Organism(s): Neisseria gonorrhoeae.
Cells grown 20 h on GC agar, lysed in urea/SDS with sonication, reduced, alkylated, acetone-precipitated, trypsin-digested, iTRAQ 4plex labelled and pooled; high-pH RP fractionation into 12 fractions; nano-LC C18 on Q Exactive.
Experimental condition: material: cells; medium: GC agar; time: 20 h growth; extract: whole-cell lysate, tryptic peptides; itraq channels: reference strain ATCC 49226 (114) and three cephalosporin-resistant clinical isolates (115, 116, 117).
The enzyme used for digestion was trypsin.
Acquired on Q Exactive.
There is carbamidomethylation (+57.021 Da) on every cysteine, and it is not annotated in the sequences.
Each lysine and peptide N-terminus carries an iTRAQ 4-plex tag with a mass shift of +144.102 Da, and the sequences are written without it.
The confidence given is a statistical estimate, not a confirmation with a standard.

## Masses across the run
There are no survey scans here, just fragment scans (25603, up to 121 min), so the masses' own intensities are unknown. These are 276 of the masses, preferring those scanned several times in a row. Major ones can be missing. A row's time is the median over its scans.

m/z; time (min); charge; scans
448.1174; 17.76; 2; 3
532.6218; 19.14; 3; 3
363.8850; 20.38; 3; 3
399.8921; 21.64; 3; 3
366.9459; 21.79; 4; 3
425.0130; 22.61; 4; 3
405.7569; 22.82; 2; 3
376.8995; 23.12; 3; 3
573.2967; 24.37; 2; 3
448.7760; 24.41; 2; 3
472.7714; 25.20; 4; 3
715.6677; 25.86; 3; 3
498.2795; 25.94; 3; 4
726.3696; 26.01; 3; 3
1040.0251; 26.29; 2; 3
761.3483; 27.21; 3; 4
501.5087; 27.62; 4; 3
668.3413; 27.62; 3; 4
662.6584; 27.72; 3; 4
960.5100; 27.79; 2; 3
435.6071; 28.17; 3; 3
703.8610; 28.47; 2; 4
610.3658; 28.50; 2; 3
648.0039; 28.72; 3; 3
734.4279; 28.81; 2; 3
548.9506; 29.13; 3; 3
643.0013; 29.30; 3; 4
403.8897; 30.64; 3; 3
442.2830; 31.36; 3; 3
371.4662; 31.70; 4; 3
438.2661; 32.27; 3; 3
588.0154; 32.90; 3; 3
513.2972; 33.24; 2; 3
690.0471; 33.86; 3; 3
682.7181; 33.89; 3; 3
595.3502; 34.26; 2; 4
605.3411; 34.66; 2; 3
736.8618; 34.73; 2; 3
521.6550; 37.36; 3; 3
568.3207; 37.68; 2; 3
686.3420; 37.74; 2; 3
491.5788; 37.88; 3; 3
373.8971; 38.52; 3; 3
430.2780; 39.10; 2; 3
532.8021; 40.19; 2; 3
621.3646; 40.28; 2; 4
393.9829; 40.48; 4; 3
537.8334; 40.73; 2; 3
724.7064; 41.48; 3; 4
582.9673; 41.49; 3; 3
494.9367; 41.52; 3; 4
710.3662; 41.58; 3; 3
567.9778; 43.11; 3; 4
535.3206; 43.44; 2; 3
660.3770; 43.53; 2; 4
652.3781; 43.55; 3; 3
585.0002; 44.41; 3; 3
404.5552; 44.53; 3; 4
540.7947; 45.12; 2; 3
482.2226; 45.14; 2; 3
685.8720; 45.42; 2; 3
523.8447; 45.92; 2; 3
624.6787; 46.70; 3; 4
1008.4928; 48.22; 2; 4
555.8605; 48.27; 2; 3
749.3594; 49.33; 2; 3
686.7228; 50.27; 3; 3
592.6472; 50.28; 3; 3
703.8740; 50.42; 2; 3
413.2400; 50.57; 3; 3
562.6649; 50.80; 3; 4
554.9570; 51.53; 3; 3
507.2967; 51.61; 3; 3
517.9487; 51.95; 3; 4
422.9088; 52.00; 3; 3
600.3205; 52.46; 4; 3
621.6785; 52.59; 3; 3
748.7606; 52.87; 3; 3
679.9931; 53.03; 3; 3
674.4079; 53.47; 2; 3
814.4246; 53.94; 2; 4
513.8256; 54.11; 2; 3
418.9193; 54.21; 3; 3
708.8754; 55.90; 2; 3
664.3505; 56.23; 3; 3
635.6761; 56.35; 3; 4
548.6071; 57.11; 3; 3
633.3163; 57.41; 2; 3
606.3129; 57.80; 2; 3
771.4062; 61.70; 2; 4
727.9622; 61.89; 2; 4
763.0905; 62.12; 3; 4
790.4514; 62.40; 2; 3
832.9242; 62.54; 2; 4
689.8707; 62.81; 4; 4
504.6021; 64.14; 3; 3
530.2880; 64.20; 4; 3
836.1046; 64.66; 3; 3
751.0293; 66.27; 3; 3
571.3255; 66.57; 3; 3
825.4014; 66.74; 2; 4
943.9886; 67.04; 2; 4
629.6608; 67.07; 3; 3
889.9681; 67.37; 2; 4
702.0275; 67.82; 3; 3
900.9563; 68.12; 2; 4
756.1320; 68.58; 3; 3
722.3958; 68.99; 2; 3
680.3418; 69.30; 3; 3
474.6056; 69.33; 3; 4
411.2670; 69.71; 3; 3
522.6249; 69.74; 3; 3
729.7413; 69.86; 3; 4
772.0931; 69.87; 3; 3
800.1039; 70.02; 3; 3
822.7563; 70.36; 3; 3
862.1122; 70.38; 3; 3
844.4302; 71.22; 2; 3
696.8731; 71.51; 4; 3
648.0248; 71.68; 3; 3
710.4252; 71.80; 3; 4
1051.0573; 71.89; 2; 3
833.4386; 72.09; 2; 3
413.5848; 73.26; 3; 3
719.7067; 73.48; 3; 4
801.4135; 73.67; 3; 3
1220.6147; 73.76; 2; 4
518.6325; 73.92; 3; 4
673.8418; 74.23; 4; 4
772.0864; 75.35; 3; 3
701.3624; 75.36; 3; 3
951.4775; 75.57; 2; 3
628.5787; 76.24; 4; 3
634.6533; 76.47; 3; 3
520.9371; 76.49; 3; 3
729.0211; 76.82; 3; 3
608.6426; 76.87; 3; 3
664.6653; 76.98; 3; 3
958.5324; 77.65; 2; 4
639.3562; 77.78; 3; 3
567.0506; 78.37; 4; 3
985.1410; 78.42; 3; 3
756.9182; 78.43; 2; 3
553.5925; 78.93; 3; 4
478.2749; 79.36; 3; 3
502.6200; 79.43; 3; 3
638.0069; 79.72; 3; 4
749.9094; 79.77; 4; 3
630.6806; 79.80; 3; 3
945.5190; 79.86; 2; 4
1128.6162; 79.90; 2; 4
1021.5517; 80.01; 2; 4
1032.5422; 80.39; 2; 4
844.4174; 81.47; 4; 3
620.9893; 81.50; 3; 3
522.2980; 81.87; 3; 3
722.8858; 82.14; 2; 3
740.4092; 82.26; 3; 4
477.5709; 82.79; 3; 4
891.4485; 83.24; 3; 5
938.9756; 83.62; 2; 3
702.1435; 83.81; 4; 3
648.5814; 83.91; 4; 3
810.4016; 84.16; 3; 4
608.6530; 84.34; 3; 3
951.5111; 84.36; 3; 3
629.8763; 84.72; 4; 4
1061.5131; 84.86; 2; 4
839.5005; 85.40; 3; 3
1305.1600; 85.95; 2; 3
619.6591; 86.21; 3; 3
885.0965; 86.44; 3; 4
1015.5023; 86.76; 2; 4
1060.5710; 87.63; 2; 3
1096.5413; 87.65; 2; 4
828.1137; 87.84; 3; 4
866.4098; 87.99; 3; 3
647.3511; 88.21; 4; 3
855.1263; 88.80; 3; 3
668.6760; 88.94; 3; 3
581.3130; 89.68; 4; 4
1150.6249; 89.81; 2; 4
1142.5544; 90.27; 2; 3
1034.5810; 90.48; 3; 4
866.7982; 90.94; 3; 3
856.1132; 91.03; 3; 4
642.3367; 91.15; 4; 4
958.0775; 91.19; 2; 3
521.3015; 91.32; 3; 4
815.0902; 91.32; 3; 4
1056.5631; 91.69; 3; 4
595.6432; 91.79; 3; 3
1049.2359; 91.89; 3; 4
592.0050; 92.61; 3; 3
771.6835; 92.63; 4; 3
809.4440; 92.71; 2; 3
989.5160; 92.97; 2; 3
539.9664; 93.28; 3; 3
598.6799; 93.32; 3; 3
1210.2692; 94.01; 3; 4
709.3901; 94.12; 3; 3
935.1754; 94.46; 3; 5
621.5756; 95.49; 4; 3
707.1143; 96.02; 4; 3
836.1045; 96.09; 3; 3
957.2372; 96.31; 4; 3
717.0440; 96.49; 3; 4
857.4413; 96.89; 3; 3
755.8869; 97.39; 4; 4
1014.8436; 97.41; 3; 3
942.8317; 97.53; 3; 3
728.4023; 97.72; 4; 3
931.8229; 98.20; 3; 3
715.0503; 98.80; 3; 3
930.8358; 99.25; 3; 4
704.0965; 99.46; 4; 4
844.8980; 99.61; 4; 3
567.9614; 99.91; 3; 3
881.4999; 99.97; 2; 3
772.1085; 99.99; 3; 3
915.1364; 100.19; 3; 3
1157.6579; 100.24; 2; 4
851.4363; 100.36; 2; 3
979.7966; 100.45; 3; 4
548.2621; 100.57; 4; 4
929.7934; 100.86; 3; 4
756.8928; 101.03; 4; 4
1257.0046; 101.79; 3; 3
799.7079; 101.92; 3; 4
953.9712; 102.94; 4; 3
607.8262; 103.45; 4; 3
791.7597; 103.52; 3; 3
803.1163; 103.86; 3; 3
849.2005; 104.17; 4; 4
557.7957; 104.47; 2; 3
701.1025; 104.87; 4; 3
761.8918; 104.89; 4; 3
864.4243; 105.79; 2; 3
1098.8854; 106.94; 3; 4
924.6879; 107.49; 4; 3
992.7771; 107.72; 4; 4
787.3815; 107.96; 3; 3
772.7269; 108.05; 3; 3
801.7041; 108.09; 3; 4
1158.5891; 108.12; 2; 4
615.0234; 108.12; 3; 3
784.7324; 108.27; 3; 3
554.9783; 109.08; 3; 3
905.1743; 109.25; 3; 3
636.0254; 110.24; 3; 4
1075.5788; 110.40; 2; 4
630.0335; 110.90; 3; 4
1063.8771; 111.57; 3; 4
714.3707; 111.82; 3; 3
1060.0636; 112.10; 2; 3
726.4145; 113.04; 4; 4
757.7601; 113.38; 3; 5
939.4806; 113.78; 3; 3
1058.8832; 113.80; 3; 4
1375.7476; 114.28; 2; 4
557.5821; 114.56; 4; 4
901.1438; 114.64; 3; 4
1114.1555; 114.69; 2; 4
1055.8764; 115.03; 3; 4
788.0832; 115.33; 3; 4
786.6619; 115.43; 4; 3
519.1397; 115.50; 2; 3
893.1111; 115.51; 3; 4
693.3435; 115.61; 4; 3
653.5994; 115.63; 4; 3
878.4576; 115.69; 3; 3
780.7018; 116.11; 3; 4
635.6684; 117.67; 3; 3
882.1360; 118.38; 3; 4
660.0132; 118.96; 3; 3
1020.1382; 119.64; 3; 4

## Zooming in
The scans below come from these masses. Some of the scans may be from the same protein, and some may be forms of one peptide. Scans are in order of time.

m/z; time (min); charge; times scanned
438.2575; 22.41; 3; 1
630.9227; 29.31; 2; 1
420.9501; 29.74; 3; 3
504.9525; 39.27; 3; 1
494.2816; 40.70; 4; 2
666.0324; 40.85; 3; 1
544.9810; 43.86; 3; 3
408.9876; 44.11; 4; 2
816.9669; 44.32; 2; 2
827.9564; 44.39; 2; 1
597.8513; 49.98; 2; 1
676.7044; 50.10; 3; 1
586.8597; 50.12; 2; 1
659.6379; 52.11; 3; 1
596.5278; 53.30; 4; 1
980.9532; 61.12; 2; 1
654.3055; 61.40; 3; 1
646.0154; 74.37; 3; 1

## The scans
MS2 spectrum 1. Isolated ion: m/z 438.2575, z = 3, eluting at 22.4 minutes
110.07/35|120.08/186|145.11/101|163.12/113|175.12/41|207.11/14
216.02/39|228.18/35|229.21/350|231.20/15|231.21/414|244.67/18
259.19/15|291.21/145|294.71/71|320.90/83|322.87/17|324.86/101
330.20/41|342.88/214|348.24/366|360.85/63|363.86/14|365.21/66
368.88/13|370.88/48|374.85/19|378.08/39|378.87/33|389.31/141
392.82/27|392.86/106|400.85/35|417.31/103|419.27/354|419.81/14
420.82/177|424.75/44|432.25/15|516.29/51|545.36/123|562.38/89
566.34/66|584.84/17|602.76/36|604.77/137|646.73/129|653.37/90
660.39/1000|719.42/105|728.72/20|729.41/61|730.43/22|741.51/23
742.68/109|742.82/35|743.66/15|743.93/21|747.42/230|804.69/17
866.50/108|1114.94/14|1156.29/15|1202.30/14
Identified fragments: y1 +K 291.21, y2 +G 348.24, y3 +A 419.27, y4 +F 566.34, y5 +S 653.37, b1 +K 417.31, b2++ +A 244.67, b3 +G 545.36, b4 +D 660.39, b5 +S 747.42, b5-H2O 729.41, b5-H2O++ 365.21, a1 389.31, a5 719.42, prec-H2O+++ 432.25, imm F 120.08, tag ion 145.11
Sequence: KAGDSFAGK - confident, 99%
From: ATP-dependent RNA helicase (rhlE_1, A0AB74E9S9)

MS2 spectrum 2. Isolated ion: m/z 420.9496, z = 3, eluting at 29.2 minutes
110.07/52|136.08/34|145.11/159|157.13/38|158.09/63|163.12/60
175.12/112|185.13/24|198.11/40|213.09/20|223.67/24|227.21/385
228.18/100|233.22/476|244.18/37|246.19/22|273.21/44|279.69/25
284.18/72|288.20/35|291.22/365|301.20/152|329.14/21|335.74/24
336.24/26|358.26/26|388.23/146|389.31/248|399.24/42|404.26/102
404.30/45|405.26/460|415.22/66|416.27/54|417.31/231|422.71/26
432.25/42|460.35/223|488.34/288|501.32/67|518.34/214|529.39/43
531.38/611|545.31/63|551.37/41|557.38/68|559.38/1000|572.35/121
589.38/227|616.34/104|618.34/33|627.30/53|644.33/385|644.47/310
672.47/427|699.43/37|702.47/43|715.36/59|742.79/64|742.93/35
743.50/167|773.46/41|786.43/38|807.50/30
Identified fragments: y1 +K 291.22, y2 +N 405.26, y3 +L 518.34, y4 +A 589.38, y5 +L 702.47, b1 +K 417.31, b2 +A 488.34, b3 +A 559.38, b4 +L 672.47, b5 +A 743.50, y2-NH3 388.23, y3-NH3 501.32, y4-NH3 572.35, a1 389.31, a2 460.35, a3 531.38, a4 644.47, internal-AL-CO 157.13, internal-AL 185.13, tag ion 145.11
Sequence: KAALALNK - confident, 99%
From: HemY protein (E8M63_00635, A0AAX2TSX4)
Likely also present: RMPDAEQIR/3 at m/z 420.56, with y1 175.12, y2 288.20, b2 432.25, y4 545.31, y5 616.34, b4 644.33, b5 715.36

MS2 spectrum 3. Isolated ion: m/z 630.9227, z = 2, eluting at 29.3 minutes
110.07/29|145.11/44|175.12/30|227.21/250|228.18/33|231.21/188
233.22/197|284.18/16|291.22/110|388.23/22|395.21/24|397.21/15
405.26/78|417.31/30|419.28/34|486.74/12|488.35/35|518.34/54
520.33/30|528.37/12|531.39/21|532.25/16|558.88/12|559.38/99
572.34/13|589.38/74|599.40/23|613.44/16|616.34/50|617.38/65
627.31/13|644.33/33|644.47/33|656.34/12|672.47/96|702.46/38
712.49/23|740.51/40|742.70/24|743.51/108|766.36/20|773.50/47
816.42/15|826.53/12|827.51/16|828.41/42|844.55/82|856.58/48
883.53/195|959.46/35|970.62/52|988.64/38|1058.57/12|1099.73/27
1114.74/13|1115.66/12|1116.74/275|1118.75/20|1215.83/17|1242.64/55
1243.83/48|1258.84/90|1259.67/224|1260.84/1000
The same neutral mass as scan 2, in a different charge state and at about the same time. Shared peaks include scan 2's b3, b4, b5, y1, y2, y3, y4 and y5.
Identified fragments: y1 +K 291.22, y2 +N 405.26, y3 +L 518.34, y4 +A 589.38, y5 +L 702.46, y6 +A 773.50, y7 +A 844.55, b1 +K 417.31, b2 +A 488.35, b3 +A 559.38, b4 +L 672.47, b5 +A 743.51, b6 +L 856.58, b7 +N 970.62, y2-NH3 388.23, y7-NH3 827.51, a3 531.39, prec 1260.84, tag ion 145.11
Sequence: KAALALNK - confident, 99%
From: HemY protein (E8M63_00635, A0AAX2TSX4)

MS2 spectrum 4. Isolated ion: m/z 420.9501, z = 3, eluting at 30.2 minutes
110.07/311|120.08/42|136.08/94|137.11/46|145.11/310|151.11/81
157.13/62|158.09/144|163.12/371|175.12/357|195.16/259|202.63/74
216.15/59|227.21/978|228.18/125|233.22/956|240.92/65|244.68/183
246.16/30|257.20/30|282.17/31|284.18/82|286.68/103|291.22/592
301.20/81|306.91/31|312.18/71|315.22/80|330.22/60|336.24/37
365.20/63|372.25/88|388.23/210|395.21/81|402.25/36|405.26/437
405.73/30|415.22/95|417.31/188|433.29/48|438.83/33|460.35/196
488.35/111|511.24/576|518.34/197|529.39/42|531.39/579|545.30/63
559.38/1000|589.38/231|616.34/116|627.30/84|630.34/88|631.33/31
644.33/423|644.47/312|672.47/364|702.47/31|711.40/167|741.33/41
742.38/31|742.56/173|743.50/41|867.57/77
The same precursor as scan 2. Shared peaks include that scan's b3, b4, b5, y1, y2, y3, y4 and y5.
Identified fragments: y1 +K 291.22, y2 +N 405.26, y3 +L 518.34, y4 +A 589.38, y5 +L 702.47, b1 +K 417.31, b2 +A 488.35, b2++ 244.68, b3 +A 559.38, b4 +L 672.47, b5 +A 743.50, b5++ 372.25, y2-NH3 388.23, y4-NH3++ 286.68, a2 460.35, a3 531.39, a4 644.47, tag ion 145.11
Sequence: KAALALNK - confident, 99%
From: HemY protein (E8M63_00635, A0AAX2TSX4)

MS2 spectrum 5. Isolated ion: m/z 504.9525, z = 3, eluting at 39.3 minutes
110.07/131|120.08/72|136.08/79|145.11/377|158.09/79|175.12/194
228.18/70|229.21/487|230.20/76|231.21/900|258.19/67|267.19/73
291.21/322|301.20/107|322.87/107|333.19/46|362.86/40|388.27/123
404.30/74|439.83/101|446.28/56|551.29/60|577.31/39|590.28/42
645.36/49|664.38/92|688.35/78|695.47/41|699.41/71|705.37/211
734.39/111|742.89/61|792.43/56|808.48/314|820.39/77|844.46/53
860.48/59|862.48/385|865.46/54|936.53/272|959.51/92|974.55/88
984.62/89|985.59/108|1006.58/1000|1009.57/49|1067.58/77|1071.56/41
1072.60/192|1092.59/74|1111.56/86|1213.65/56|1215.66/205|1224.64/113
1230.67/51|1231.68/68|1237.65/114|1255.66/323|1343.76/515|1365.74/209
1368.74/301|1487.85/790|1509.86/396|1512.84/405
Identified fragments: y1 +R 175.12, y3 +AS 333.19, y4 +I 446.28, y5 +M 577.31, y6 +Q 705.37, y7 +D 820.39, y8 +K 1092.59, y9 +Y 1255.66, b1 +I 258.19, b4 +YKD 808.48, b5 +Q 936.53, b6 +M 1067.58, y1-NH3 158.09, y6-NH3 688.35, y9-H2O 1237.65, a1 230.20, prec 1512.84, imm Y 136.08, tag ion 145.11
Sequence: IYKDQMIASR - confident, 99%
From: Single-stranded DNA-binding protein (ESCNG_190010, D5K9I5)

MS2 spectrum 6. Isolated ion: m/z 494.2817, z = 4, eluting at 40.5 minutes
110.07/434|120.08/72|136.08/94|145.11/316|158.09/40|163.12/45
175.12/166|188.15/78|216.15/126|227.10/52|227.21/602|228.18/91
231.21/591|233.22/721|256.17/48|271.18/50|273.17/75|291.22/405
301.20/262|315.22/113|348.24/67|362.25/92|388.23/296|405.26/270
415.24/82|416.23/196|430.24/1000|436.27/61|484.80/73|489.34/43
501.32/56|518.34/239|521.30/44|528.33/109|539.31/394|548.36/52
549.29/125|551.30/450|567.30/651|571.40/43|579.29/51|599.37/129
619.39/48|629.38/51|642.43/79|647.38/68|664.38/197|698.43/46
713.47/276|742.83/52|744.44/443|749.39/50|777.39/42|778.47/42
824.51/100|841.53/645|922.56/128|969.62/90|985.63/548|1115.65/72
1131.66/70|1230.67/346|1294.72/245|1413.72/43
Identified fragments: y1 +K 291.22, y2 +N 405.26, y3 +L 518.34, y4 +E 647.38, y5 +P 744.44, y7 +KD 1131.66, y8 +Y 1294.72, b1 +A 216.15, b2 +V 315.22, b3 +D 430.24, b4 +H 567.30, b7 +IYK 1115.65, b8 +D 1230.67, y2-NH3 388.23, y3-NH3 501.32, y4-H2O 629.38, b4-H2O 549.29, a1 188.15, a4 539.31, internal-PE 227.10, internal-YK 436.27, internal-YKD 551.30, internal-IYKD 664.38, imm H 110.07, imm Y 136.08, tag ion 145.11
Sequence: AVDHIYKDPELNK - confident, 99%
From: Heme oxygenase (hemO, Q9AH66)
Likely also present: QAAIAVLR/2 at m/z 493.32, with y1 175.12, b3 415.24, b4 528.33, b5 599.37, y6 642.43, b6 698.43, y7 713.47

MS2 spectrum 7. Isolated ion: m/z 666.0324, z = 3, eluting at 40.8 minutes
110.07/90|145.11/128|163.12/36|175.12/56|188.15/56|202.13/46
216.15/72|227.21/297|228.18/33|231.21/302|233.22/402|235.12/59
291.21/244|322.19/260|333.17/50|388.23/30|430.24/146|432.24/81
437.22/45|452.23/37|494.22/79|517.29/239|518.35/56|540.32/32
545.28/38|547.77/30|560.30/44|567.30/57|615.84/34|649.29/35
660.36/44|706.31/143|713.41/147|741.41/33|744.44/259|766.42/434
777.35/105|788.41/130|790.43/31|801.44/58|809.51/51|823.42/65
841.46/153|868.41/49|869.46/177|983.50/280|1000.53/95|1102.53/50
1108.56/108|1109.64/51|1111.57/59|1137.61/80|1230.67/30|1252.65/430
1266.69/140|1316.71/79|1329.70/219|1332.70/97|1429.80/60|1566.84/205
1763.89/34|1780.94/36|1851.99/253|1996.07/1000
Compared with scan 6, this peptide measures about 21.98 Da heavier. Recurring here: scan 6's b1, b3, b4, y1, y3 and y5. Shifted by that mass: that scan's b8 to 1252.65, y8 to 1316.71.
Identified fragments: y1 +K 291.21, y3 +LN 518.35, y5 +PE 744.44, y8 +YKD(na) 1316.71, y9 +I 1429.80, y10 +H 1566.84, y12 +VD 1780.94, b1 +A 216.15, b3 +VD 430.24, b4 +H 567.30, b8 1252.65, y2-NH3 388.23, y12-NH3 1763.89, b9-NH3 1332.70, a1 188.15, prec-NH3+++ 660.36, prec 1996.07, imm H 110.07, tag ion 145.11
Sequence: AVDHIYKDPELNK, carrying a sodium ion in place of a proton (+21.982 Da) at an undetermined site - probable, 90%
From: Heme oxygenase (hemO, Q9AH66)

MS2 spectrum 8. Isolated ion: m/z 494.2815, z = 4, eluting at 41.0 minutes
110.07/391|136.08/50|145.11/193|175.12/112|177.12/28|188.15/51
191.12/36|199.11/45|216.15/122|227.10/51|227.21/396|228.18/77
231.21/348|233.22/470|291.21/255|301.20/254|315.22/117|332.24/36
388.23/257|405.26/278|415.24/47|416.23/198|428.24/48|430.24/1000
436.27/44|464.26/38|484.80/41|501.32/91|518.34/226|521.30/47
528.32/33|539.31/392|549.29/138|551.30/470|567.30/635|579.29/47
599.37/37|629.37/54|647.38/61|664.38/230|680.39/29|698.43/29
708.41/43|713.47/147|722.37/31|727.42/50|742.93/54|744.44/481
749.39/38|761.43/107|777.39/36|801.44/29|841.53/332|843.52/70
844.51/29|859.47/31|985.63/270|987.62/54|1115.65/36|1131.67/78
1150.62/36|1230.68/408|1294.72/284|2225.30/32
The same precursor as scan 6. Recurring here: scan 6's b8, y1, y2, y3, y4, y5, y7 and y8.
Identified fragments: y1 +K 291.21, y2 +N 405.26, y3 +L 518.34, y4 +E 647.38, y5 +P 744.44, y6 +D 859.47, y7 +K 1131.67, y8 +Y 1294.72, b1 +A 216.15, b2 +V 315.22, b3 +D 430.24, b4 +H 567.30, b5 +I 680.39, b7 +YK 1115.65, b8 +D 1230.68, y2-NH3 388.23, y3-NH3 501.32, y4-H2O 629.37, y5-NH3 727.42, b4-H2O 549.29, a1 188.15, a4 539.31, internal-PE-CO 199.11, internal-PE 227.10, internal-YK 436.27, internal-YKD 551.30, internal-IYKD 664.38, imm H 110.07, imm Y 136.08, tag ion 145.11
Sequence: AVDHIYKDPELNK - confident, 99%
From: Heme oxygenase (hemO, Q9AH66)
Likely also present: QAAIAVLR/2 at m/z 493.32, with y1 175.12, b3 415.24, b5 599.37, b6 698.43, y7 713.47

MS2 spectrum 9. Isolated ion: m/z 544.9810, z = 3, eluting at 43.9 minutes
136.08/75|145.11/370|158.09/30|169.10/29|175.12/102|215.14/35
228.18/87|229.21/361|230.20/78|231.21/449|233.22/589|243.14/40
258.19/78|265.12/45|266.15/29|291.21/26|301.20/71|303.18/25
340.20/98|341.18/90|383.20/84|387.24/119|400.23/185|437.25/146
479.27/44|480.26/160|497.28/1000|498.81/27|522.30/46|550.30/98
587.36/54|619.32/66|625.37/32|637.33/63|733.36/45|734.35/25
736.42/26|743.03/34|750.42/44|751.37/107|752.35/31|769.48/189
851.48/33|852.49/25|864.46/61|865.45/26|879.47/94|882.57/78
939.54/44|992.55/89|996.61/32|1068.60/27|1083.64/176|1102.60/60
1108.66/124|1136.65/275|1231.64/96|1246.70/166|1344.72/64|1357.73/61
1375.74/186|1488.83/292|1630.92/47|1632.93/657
Identified fragments: y1 +R 175.12, y3 +AG 303.18, y4 +P 400.23, y5 +P 497.28, y6 +K 769.48, y7 +L 882.57, y8 +N 996.61, y8++ 498.81, y9 +S 1083.64, y10 +Y 1246.70, y11 +E 1375.74, b1 +I 258.19, b2 +E 387.24, b3 +Y 550.30, b4 +S 637.33, b5 +N 751.37, b6 +L 864.46, b7 +K 1136.65, y1-NH3 158.09, y4-NH3 383.20, y5-NH3 480.26, y11-H2O 1357.73, b4-H2O 619.32, b5-H2O 733.36, b5-NH3 734.35, a1 230.20, a3 522.30, a7 1108.66, prec 1632.93, internal-PA 169.10, internal-PPA 266.15, internal-SNLK 587.36, imm Y 136.08, tag ion 145.11
Sequence: IEYSNLKPPAGR - confident, 99%
From: Single-stranded DNA-binding protein (ESCNG_190010, D5K9I5)

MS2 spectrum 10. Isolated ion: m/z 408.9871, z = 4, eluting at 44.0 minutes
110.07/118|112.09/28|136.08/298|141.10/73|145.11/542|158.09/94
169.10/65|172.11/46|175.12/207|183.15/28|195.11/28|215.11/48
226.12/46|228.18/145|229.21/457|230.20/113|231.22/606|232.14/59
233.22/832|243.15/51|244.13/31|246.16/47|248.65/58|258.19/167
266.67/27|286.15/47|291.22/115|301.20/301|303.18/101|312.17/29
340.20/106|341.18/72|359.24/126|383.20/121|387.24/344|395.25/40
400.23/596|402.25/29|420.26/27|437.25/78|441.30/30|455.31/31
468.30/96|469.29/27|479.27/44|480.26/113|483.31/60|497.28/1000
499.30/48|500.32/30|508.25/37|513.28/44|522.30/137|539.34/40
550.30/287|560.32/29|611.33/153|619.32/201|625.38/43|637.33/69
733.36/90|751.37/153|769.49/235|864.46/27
Same neutral mass as scan 9, in a different charge state and at about the same time. Recurring here: scan 9's b3, b4, b5, b6, y1, y3, y4 and y5.
Identified fragments: y1 +R 175.12, y2 +G 232.14, y3 +A 303.18, y4 +P 400.23, y5 +P 497.28, b1 +I 258.19, b2 +E 387.24, b3 +Y 550.30, b4 +S 637.33, b5 +N 751.37, b6 +L 864.46, y1-NH3 158.09, y2-NH3 215.11, y3-NH3 286.15, y4-NH3 383.20, y5-NH3 480.26, b4-H2O 619.32, b5-H2O 733.36, b7-NH3++ 560.32, a1 230.20, a2 359.24, a3 522.30, internal-PA-CO 141.10, internal-PA 169.10, internal-PP 195.11, internal-PAG 226.12, imm R-NH3 112.09, imm Y 136.08, tag ion 145.11
Sequence: IEYSNLKPPAGR - confident, 99%
From: Single-stranded DNA-binding protein (ESCNG_190010, D5K9I5)

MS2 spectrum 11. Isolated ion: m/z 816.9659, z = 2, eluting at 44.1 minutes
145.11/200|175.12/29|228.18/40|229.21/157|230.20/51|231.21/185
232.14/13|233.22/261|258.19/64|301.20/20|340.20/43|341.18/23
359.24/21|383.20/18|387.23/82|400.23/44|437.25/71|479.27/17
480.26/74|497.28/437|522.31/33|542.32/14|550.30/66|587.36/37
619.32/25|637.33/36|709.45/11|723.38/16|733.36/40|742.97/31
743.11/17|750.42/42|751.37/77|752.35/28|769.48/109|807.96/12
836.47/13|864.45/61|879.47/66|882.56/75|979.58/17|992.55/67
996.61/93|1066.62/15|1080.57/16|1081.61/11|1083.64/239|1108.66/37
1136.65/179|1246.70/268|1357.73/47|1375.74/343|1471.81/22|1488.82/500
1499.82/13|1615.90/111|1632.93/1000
Same neutral mass as scan 10, in a different charge state and at about the same time. Recurring here: scan 10's b3, b4, b5, b6, y1, y2, y4 and y5.
Identified fragments: y1 +R 175.12, y2 +G 232.14, y4 +PA 400.23, y5 +P 497.28, y6 +K 769.48, y7 +L 882.56, y8 +N 996.61, y9 +S 1083.64, y9++ 542.32, y10 +Y 1246.70, y11 +E 1375.74, b1 +I 258.19, b2 +E 387.23, b3 +Y 550.30, b4 +S 637.33, b5 +N 751.37, b6 +L 864.45, b7 +K 1136.65, y4-NH3 383.20, y5-NH3 480.26, y8-NH3 979.58, y9-NH3 1066.62, y11-H2O 1357.73, b4-H2O 619.32, b5-H2O 733.36, a1 230.20, a2 359.24, a3 522.31, a5 723.38, a6 836.47, a7 1108.66, prec-H2O++ 807.96, prec 1632.93, internal-SNLK 587.36, tag ion 145.11
Sequence: IEYSNLKPPAGR - confident, 99%
From: Single-stranded DNA-binding protein (ESCNG_190010, D5K9I5)

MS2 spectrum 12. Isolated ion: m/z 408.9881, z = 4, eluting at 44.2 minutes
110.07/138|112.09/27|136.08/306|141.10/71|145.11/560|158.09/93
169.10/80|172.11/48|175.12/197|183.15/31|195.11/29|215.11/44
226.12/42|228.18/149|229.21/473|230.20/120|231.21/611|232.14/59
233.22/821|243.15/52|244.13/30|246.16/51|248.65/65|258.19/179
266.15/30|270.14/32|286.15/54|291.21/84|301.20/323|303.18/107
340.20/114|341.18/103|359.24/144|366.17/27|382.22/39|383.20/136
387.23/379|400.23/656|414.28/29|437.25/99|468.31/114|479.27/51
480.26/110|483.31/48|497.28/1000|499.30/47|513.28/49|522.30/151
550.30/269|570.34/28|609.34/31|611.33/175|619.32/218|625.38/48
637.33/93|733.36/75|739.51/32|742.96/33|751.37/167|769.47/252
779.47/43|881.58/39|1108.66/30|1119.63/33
Same neutral mass as scan 9, in a different charge state and at about the same time. Recurring here: that scan's b3, b4, b5, y1, y3, y4, y5 and y6.
Identified fragments: y1 +R 175.12, y2 +G 232.14, y3 +A 303.18, y4 +P 400.23, y5 +P 497.28, y6 +K 769.47, b1 +I 258.19, b2 +E 387.23, b3 +Y 550.30, b4 +S 637.33, b5 +N 751.37, y1-NH3 158.09, y2-NH3 215.11, y3-NH3 286.15, y4-H2O 382.22, y4-NH3 383.20, y5-NH3 480.26, b4-H2O 619.32, b5-H2O 733.36, b7-NH3 1119.63, a1 230.20, a2 359.24, a3 522.30, a4 609.34, internal-PA-CO 141.10, internal-PA 169.10, internal-PP 195.11, internal-PAG 226.12, internal-PPA 266.15, imm R-NH3 112.09, imm Y 136.08, tag ion 145.11
Sequence: IEYSNLKPPAGR - confident, 99%
From: Single-stranded DNA-binding protein (ESCNG_190010, D5K9I5)

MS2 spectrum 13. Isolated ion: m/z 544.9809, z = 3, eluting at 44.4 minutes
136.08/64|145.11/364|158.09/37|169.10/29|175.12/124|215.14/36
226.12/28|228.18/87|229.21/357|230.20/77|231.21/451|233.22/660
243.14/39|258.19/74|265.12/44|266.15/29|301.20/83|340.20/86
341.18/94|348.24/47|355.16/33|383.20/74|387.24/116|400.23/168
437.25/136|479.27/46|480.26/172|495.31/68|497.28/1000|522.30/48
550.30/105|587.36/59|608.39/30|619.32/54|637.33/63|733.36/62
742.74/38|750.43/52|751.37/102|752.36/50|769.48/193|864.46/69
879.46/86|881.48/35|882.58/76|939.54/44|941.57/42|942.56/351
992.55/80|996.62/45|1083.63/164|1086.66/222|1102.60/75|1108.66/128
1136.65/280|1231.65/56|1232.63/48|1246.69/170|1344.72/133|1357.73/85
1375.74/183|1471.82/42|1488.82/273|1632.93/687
Same precursor as scan 9. Shared peaks include scan 9's y1, y4, y5, y6, y8, y9, y10 and y11.
Identified fragments: y1 +R 175.12, y4 +PAG 400.23, y5 +P 497.28, y6 +K 769.48, y8 +NL 996.62, y9 +S 1083.63, y10 +Y 1246.69, y11 +E 1375.74, b1 +I 258.19, b2 +E 387.24, b3 +Y 550.30, b4 +S 637.33, b5 +N 751.37, b6 +L 864.46, b7 +K 1136.65, y1-NH3 158.09, y4-NH3 383.20, y5-NH3 480.26, y11-H2O 1357.73, b4-H2O 619.32, b5-H2O 733.36, a1 230.20, a3 522.30, a7 1108.66, prec 1632.93, internal-PA 169.10, internal-PAG 226.12, internal-PPA 266.15, internal-SNLK 587.36, imm Y 136.08, tag ion 145.11
Sequence: IEYSNLKPPAGR - confident, 99%
From: Single-stranded DNA-binding protein (ESCNG_190010, D5K9I5)

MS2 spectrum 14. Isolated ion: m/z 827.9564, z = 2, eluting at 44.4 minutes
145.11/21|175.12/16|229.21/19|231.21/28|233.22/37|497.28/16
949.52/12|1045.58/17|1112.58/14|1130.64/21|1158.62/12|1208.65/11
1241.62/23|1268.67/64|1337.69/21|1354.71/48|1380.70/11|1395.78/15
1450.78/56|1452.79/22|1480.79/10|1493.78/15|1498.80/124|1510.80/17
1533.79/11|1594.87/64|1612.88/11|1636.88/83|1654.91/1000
Identified fragments: y1 +R 175.12, y5 497.28, b7 1158.62, b11 1480.79, y11-NH3 1380.70, a7 1130.64, prec 1654.91, tag ion 145.11
Sequence: IEYSNLKPPAGR plus a sodium ion in place of a proton (+21.982 Da), site not determined - unlikely, 35%
From: Single-stranded DNA-binding protein (ESCNG_190010, D5K9I5), if the peptide is right

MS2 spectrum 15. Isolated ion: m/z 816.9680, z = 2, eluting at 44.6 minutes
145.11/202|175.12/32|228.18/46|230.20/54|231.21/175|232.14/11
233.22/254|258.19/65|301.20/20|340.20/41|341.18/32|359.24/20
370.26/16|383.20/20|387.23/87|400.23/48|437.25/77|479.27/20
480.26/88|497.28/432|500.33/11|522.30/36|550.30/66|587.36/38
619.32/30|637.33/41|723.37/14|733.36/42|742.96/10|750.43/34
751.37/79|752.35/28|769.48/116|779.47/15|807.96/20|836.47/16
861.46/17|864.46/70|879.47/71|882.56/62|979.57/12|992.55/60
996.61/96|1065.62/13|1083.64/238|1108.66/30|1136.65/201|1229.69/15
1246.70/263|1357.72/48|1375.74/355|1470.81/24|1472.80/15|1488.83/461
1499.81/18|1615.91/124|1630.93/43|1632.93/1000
The same neutral mass as scan 9, at another charge. Shared peaks include scan 9's y4, y5, y6, y7, y8, y9, y10 and y11.
Identified fragments: y1 +R 175.12, y2 +G 232.14, y4 +PA 400.23, y5 +P 497.28, y6 +K 769.48, y7 +L 882.56, y8 +N 996.61, y9 +S 1083.64, y10 +Y 1246.70, y11 +E 1375.74, b1 +I 258.19, b2 +E 387.23, b3 +Y 550.30, b4 +S 637.33, b5 +N 751.37, b6 +L 864.46, b7 +K 1136.65, y4-NH3 383.20, y5-NH3 480.26, y8-NH3 979.57, y9-H2O 1065.62, y10-NH3 1229.69, y11-H2O 1357.72, b4-H2O 619.32, b5-H2O 733.36, a1 230.20, a2 359.24, a3 522.30, a6 836.47, a7 1108.66, prec-H2O++ 807.96, prec 1632.93, internal-KP 370.26, internal-NLK 500.33, internal-SNLK 587.36, tag ion 145.11
Sequence: IEYSNLKPPAGR - confident, 99%
From: Single-stranded DNA-binding protein (ESCNG_190010, D5K9I5)

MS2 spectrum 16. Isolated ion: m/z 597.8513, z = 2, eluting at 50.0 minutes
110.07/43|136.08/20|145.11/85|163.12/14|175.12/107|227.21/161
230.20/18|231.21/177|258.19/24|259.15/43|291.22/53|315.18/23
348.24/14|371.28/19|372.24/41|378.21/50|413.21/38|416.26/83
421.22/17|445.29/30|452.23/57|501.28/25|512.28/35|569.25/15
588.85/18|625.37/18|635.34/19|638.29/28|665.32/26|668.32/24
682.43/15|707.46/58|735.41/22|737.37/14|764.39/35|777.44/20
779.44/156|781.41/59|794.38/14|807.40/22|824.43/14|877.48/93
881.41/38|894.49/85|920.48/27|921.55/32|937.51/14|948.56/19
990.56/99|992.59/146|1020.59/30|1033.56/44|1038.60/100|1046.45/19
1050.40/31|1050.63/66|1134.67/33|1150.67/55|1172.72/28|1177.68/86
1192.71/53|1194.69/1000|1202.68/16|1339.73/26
Identified fragments: y1 +R 175.12, y4 +VAA 416.26, y8 824.43, y9 +L 937.51, b1 +I 258.19, b2 +L 371.28, b6 779.44, b9 +VAA 1020.59, y8-NH3 807.40, y9-NH3 920.48, a1 230.20, a9 992.59, prec-H2O++ 588.85, prec 1194.69, tag ion 145.11
Sequence: ILVATDVAAR, carrying a sodium ion in place of a proton (+21.982 Da) at an undetermined site - unlikely, 35%
From: ATP-dependent RNA helicase (rhlE_1, A0AB74E9S9), if the peptide is right

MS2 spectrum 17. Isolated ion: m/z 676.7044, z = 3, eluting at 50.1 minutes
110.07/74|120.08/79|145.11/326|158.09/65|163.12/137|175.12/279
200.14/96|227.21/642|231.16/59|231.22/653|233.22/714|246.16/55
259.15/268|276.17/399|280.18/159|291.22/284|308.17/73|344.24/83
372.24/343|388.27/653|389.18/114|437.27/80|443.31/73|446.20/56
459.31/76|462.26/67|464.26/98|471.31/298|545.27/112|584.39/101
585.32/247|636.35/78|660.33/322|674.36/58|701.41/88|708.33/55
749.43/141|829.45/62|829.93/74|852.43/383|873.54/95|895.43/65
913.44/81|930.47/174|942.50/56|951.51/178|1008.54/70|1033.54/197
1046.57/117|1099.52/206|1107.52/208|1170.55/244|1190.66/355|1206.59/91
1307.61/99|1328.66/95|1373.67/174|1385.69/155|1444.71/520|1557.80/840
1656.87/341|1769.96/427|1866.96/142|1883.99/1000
Identified fragments: y1 +R 175.12, y2 +T 276.17, y6 660.33, y8 +NR 930.47, y13 1373.67, y14 +A 1444.71, y15 +L 1557.80, y16 +V 1656.87, y17 +L 1769.96, b1 +N 259.15, b2 +L 372.24, b3 +V 471.31, b4 +L 584.39, y1-NH3 158.09, y5-H2O 545.27, y8-NH3 913.44, y10-NH3 1099.52, y11-NH3 1170.55, a1 231.16, a2 344.24, a3 443.31, tag ion 145.11
Sequence: NLVLASVAGENRPSAETR - confident, 99%
From: HemY protein (E8M63_00635, A0AAX2TSX4)

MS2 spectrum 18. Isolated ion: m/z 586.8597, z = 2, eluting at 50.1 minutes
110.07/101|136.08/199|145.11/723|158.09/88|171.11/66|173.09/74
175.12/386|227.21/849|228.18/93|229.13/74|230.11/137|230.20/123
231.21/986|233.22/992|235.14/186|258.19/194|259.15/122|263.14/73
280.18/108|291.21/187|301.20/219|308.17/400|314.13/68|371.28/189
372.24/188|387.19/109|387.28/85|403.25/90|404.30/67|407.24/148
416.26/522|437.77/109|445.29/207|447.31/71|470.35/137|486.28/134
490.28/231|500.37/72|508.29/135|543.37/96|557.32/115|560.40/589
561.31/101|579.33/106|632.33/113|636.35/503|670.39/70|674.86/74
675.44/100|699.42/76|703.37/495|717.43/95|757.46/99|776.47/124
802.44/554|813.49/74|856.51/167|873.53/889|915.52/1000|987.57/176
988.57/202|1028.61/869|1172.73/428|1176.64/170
Identified fragments: y1 +R 175.12, y4 +VAA 416.26, y6 +TD 632.33, y7 +A 703.37, y8 +V 802.44, y9 +L 915.52, b1 +I 258.19, b2 +L 371.28, b3 +V 470.35, b6 +ATD 757.46, y1-NH3 158.09, y2-NH3 229.13, a1 230.20, internal-VATD 387.19, tag ion 145.11
Sequence: ILVATDVAAR - confident, 99%
From: ATP-dependent RNA helicase (rhlE_1, A0AB74E9S9)
Likely also present: YVTAGMNPTDLKR/3 at m/z 585.32, with b2 407.24, y2 447.31, b3 508.29, y3 560.40, b4 579.33, b5 636.35, y5 776.47, y6 873.53, y7 987.57

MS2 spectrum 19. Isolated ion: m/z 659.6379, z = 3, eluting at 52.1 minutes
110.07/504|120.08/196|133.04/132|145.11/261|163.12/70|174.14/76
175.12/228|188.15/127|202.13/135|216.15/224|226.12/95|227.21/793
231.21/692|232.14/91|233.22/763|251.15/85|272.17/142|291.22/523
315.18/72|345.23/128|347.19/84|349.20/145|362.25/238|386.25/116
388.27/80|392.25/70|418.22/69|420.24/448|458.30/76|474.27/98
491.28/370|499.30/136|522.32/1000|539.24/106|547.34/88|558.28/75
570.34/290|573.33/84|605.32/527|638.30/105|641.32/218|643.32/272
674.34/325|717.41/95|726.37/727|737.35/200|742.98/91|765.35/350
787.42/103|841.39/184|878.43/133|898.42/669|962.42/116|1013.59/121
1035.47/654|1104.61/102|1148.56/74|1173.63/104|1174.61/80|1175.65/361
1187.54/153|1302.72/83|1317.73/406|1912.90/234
Identified fragments: y1 +R 175.12, y3 +GW 418.22, y5 +PQ 643.32, y8 +GDM(ox) 962.42, b1 +G 202.13, b2 +F 349.20, b3 +A 420.24, b4 +A 491.28, b5 +N 605.32, b6 +C 765.35, b7 +L 878.43, b10 +HGD 1187.54, y6-CH4SO 726.37, y7-CH4SO 841.39, y8-CH4SO 898.42, y9-CH4SO 1035.47, y10-CH4SO 1148.56, a1 174.14, a3 392.25, a6 737.35, imm H 110.07, imm F 120.08, imm C(cam) 133.04, tag ion 145.11
Sequence: GFAANCLHGDM(ox)PQGWR - confident, 99%
From: ATP-dependent RNA helicase (rhlE_1, A0AB74E9S9)

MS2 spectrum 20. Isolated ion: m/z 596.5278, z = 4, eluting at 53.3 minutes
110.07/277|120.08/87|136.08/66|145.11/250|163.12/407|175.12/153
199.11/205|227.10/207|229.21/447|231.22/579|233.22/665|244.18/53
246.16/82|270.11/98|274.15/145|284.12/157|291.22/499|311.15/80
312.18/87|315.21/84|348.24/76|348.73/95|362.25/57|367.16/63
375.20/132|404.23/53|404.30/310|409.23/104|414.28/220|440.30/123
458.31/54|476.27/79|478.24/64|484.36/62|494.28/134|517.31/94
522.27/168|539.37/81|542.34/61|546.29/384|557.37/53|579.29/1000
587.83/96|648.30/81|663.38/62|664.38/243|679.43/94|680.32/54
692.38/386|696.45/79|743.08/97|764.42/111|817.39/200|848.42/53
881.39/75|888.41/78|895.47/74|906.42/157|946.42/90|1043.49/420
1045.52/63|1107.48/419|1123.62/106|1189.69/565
Identified fragments: y2 +RH 312.18, y4 +PH 546.29, y7 +GMM(ox) 881.39, y9 +PE 1107.48, b1 +E 274.15, b2 +T 375.20, b3 +F 522.27, b4 +G 579.29, b5 +L 692.38, y7-CH4SO 817.39, y9-CH4SO 1043.49, a1 246.16, a3 494.28, a5 664.38, internal-PEG 284.12, imm H 110.07, imm F 120.08, tag ion 145.11
Sequence: ETFGLPEGTEAPEGMM(ox)PHRH - possible, 50% or ETFGLPEGTEAPEGM(ox)MPHRH - unlikely, 35%
From: Heme oxygenase (hemO, Q9AH66)

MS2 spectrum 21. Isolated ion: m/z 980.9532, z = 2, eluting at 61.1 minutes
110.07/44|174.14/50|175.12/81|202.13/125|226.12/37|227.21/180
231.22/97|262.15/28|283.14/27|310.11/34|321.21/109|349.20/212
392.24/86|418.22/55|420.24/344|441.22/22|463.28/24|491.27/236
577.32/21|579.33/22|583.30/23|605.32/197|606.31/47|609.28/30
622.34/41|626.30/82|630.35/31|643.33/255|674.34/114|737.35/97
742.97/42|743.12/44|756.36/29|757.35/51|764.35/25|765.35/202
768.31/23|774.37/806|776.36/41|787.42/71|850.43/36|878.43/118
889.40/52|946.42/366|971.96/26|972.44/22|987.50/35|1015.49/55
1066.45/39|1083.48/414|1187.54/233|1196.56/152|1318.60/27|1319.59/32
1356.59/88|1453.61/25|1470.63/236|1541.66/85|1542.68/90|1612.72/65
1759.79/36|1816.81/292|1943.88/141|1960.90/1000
Against scan 19, this peptide measures about 16.00 Da lighter. The peaks in common include scan 19's b4, b5, b6, b7, b10, y1, y3 and y5. Shifted by that mass: that scan's y8 to 946.42.
Identified fragments: y1 +R 175.12, y3 +GW 418.22, y5 +PQ 643.33, y6 +M 774.37, y7 +D 889.40, y8 +G 946.42, y9 +H 1083.48, y10 +L 1196.56, y11 +C 1356.59, y12 +N 1470.63, y13 +A 1541.66, y14 +A 1612.72, y15 +F 1759.79, b1 +G 202.13, b2 +F 349.20, b3 +A 420.24, b4 +A 491.27, b5 +N 605.32, b6 +C 765.35, b7 +L 878.43, b8 +H 1015.49, b10 +GD 1187.54, b11 +M 1318.60, y5-NH3 626.30, y6-NH3 757.35, y9-NH3 1066.45, y12-NH3 1453.61, a1 174.14, a2 321.21, a3 392.24, a4 463.28, a5 577.32, a6 737.35, a7 850.43, a8 987.50, prec-H2O++ 971.96, prec-NH3++ 972.44, prec 1960.90, internal-PQ 226.12, internal-PQG 283.14, internal-HGD 310.11, imm H 110.07
Sequence: GFAANCLHGDMPQGWR - confident, 99%
From: ATP-dependent RNA helicase (rhlE_1, A0AB74E9S9)

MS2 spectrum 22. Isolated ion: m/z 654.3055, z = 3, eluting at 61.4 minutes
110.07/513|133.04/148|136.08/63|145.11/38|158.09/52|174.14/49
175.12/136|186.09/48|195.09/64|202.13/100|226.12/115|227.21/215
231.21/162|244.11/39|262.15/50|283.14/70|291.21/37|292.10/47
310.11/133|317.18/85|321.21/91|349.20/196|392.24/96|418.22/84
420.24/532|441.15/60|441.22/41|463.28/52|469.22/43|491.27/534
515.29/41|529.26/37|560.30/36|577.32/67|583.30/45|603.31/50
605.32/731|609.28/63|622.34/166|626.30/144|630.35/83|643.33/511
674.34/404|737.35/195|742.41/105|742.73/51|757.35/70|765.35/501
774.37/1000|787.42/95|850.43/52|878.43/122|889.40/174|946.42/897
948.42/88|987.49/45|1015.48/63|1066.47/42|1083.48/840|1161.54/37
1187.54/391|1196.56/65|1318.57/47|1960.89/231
Same neutral mass as scan 21, at another charge and at about the same time. The peaks in common include scan 21's y1, y3, y5, y6, y7, y8, y9 and y10.
Identified fragments: y1 +R 175.12, y3 +GW 418.22, y5 +PQ 643.33, y6 +M 774.37, y7 +D 889.40, y8 +G 946.42, y9 +H 1083.48, y10 +L 1196.56, b1 +G 202.13, b2 +F 349.20, b3 +A 420.24, b4 +A 491.27, b5 +N 605.32, b6 +C 765.35, b7 +L 878.43, b8 +H 1015.48, b10 +GD 1187.54, b11 +M 1318.57, y1-NH3 158.09, y4-NH3 529.26, y5-NH3 626.30, y6-NH3 757.35, a1 174.14, a2 321.21, a3 392.24, a4 463.28, a5 577.32, a6 737.35, a7 850.43, a8 987.49, internal-AN 186.09, internal-HG 195.09, internal-PQ 226.12, internal-GW 244.11, internal-PQG 283.14, internal-HGD 310.11, internal-HGDM 441.15, internal-PQGW 469.22, imm H 110.07, imm C(cam) 133.04, tag ion 145.11
Sequence: GFAANCLHGDMPQGWR - confident, 99%
From: ATP-dependent RNA helicase (rhlE_1, A0AB74E9S9)

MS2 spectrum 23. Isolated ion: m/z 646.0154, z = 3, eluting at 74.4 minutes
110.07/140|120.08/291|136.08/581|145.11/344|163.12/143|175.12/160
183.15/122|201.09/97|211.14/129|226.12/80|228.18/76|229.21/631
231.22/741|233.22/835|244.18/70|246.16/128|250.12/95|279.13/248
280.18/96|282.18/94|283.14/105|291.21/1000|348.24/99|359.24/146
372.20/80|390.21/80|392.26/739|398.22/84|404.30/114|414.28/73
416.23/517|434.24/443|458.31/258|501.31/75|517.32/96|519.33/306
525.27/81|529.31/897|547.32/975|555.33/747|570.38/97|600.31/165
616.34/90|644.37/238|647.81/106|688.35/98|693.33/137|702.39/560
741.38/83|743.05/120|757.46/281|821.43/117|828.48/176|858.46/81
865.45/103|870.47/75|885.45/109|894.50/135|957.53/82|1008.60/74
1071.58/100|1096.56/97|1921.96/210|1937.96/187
Identified fragments: y1 +K 291.21, y2 +T 392.26, y3 +Y 555.33, y4 +F 702.39, y5 +Y 865.45, b1 +T 246.16, b3 +TS 434.24, b4 +I 547.32, b5 +P 644.37, b6 +L 757.46, b8 +AE 957.53, b9 +N 1071.58, b3-H2O 416.23, b4-H2O 529.31, a4 519.33, internal-IP-CO 183.15, internal-AE 201.09, internal-IP 211.14, internal-PLA 282.18, internal-PLAEN 525.27, imm F 120.08, imm Y 136.08, tag ion 145.11
Sequence: TTSIPLAENYFYTK - confident, 99%
From: Single-stranded DNA-binding protein (ESCNG_190010, D5K9I5)

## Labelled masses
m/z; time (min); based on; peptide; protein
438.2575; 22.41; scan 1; KAGDSFAGK; ATP-dependent RNA helicase (A0AB74E9S9)
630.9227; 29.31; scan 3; KAALALNK; HemY protein (A0AAX2TSX4)
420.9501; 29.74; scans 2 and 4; KAALALNK; HemY protein (A0AAX2TSX4)
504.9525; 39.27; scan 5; IYKDQMIASR; Single-stranded DNA-binding protein (D5K9I5)
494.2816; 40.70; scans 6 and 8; AVDHIYKDPELNK; hemO
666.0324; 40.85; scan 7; AVDHIYKDPELNK with a sodium ion in place of a proton (+21.982 Da); the site is not settled; hemO
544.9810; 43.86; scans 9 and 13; IEYSNLKPPAGR; Single-stranded DNA-binding protein (D5K9I5)
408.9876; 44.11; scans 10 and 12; IEYSNLKPPAGR; Single-stranded DNA-binding protein (D5K9I5)
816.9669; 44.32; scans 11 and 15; IEYSNLKPPAGR; Single-stranded DNA-binding protein (D5K9I5)
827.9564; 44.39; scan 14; IEYSNLKPPAGR with a sodium ion in place of a proton (+21.982 Da) (unlocalised) (only a guess); Single-stranded DNA-binding protein (D5K9I5), if the peptide is right
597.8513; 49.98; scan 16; ILVATDVAAR plus a sodium ion in place of a proton (+21.982 Da), site not determined (only a guess); ATP-dependent RNA helicase (A0AB74E9S9), if the peptide is right
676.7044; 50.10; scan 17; NLVLASVAGENRPSAETR; HemY protein (A0AAX2TSX4)
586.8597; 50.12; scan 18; ILVATDVAAR; ATP-dependent RNA helicase (A0AB74E9S9)
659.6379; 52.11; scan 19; GFAANCLHGDM(ox)PQGWR; ATP-dependent RNA helicase (A0AB74E9S9)
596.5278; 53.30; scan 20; ETFGLPEGTEAPEGMM(ox)PHRH (site uncertain); hemO
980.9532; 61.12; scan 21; GFAANCLHGDMPQGWR; ATP-dependent RNA helicase (A0AB74E9S9)
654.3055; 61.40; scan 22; GFAANCLHGDMPQGWR; ATP-dependent RNA helicase (A0AB74E9S9)
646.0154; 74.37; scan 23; TTSIPLAENYFYTK; Single-stranded DNA-binding protein (D5K9I5)

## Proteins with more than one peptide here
- Scans 1, 18, 19, 21 and 22: 3 peptides of ATP-dependent RNA helicase (rhlE_1, A0AB74E9S9). These scans cover residues 270-285, 299-308 and 446-454 of its 462 residues. Scan 16 may belong here too.
- Scans 2, 3, 4 and 17: 2 peptides of HemY protein (E8M63_00635, A0AAX2TSX4). These scans cover residues 83-90 and 388-405 of its 405 residues.
- Scans 5, 9, 10, 11, 12, 13, 15 and 23: 3 peptides of Single-stranded DNA-binding protein (ESCNG_190010, D5K9I5). These scans cover residues 25-38 and 89-110 of its 127 residues. Scan 14 may belong here too.
- Scans 6, 7, 8 and 20: 2 peptides of Heme oxygenase (hemO, Q9AH66). These scans cover residues 55-67 and 190-209 of its 209 residues.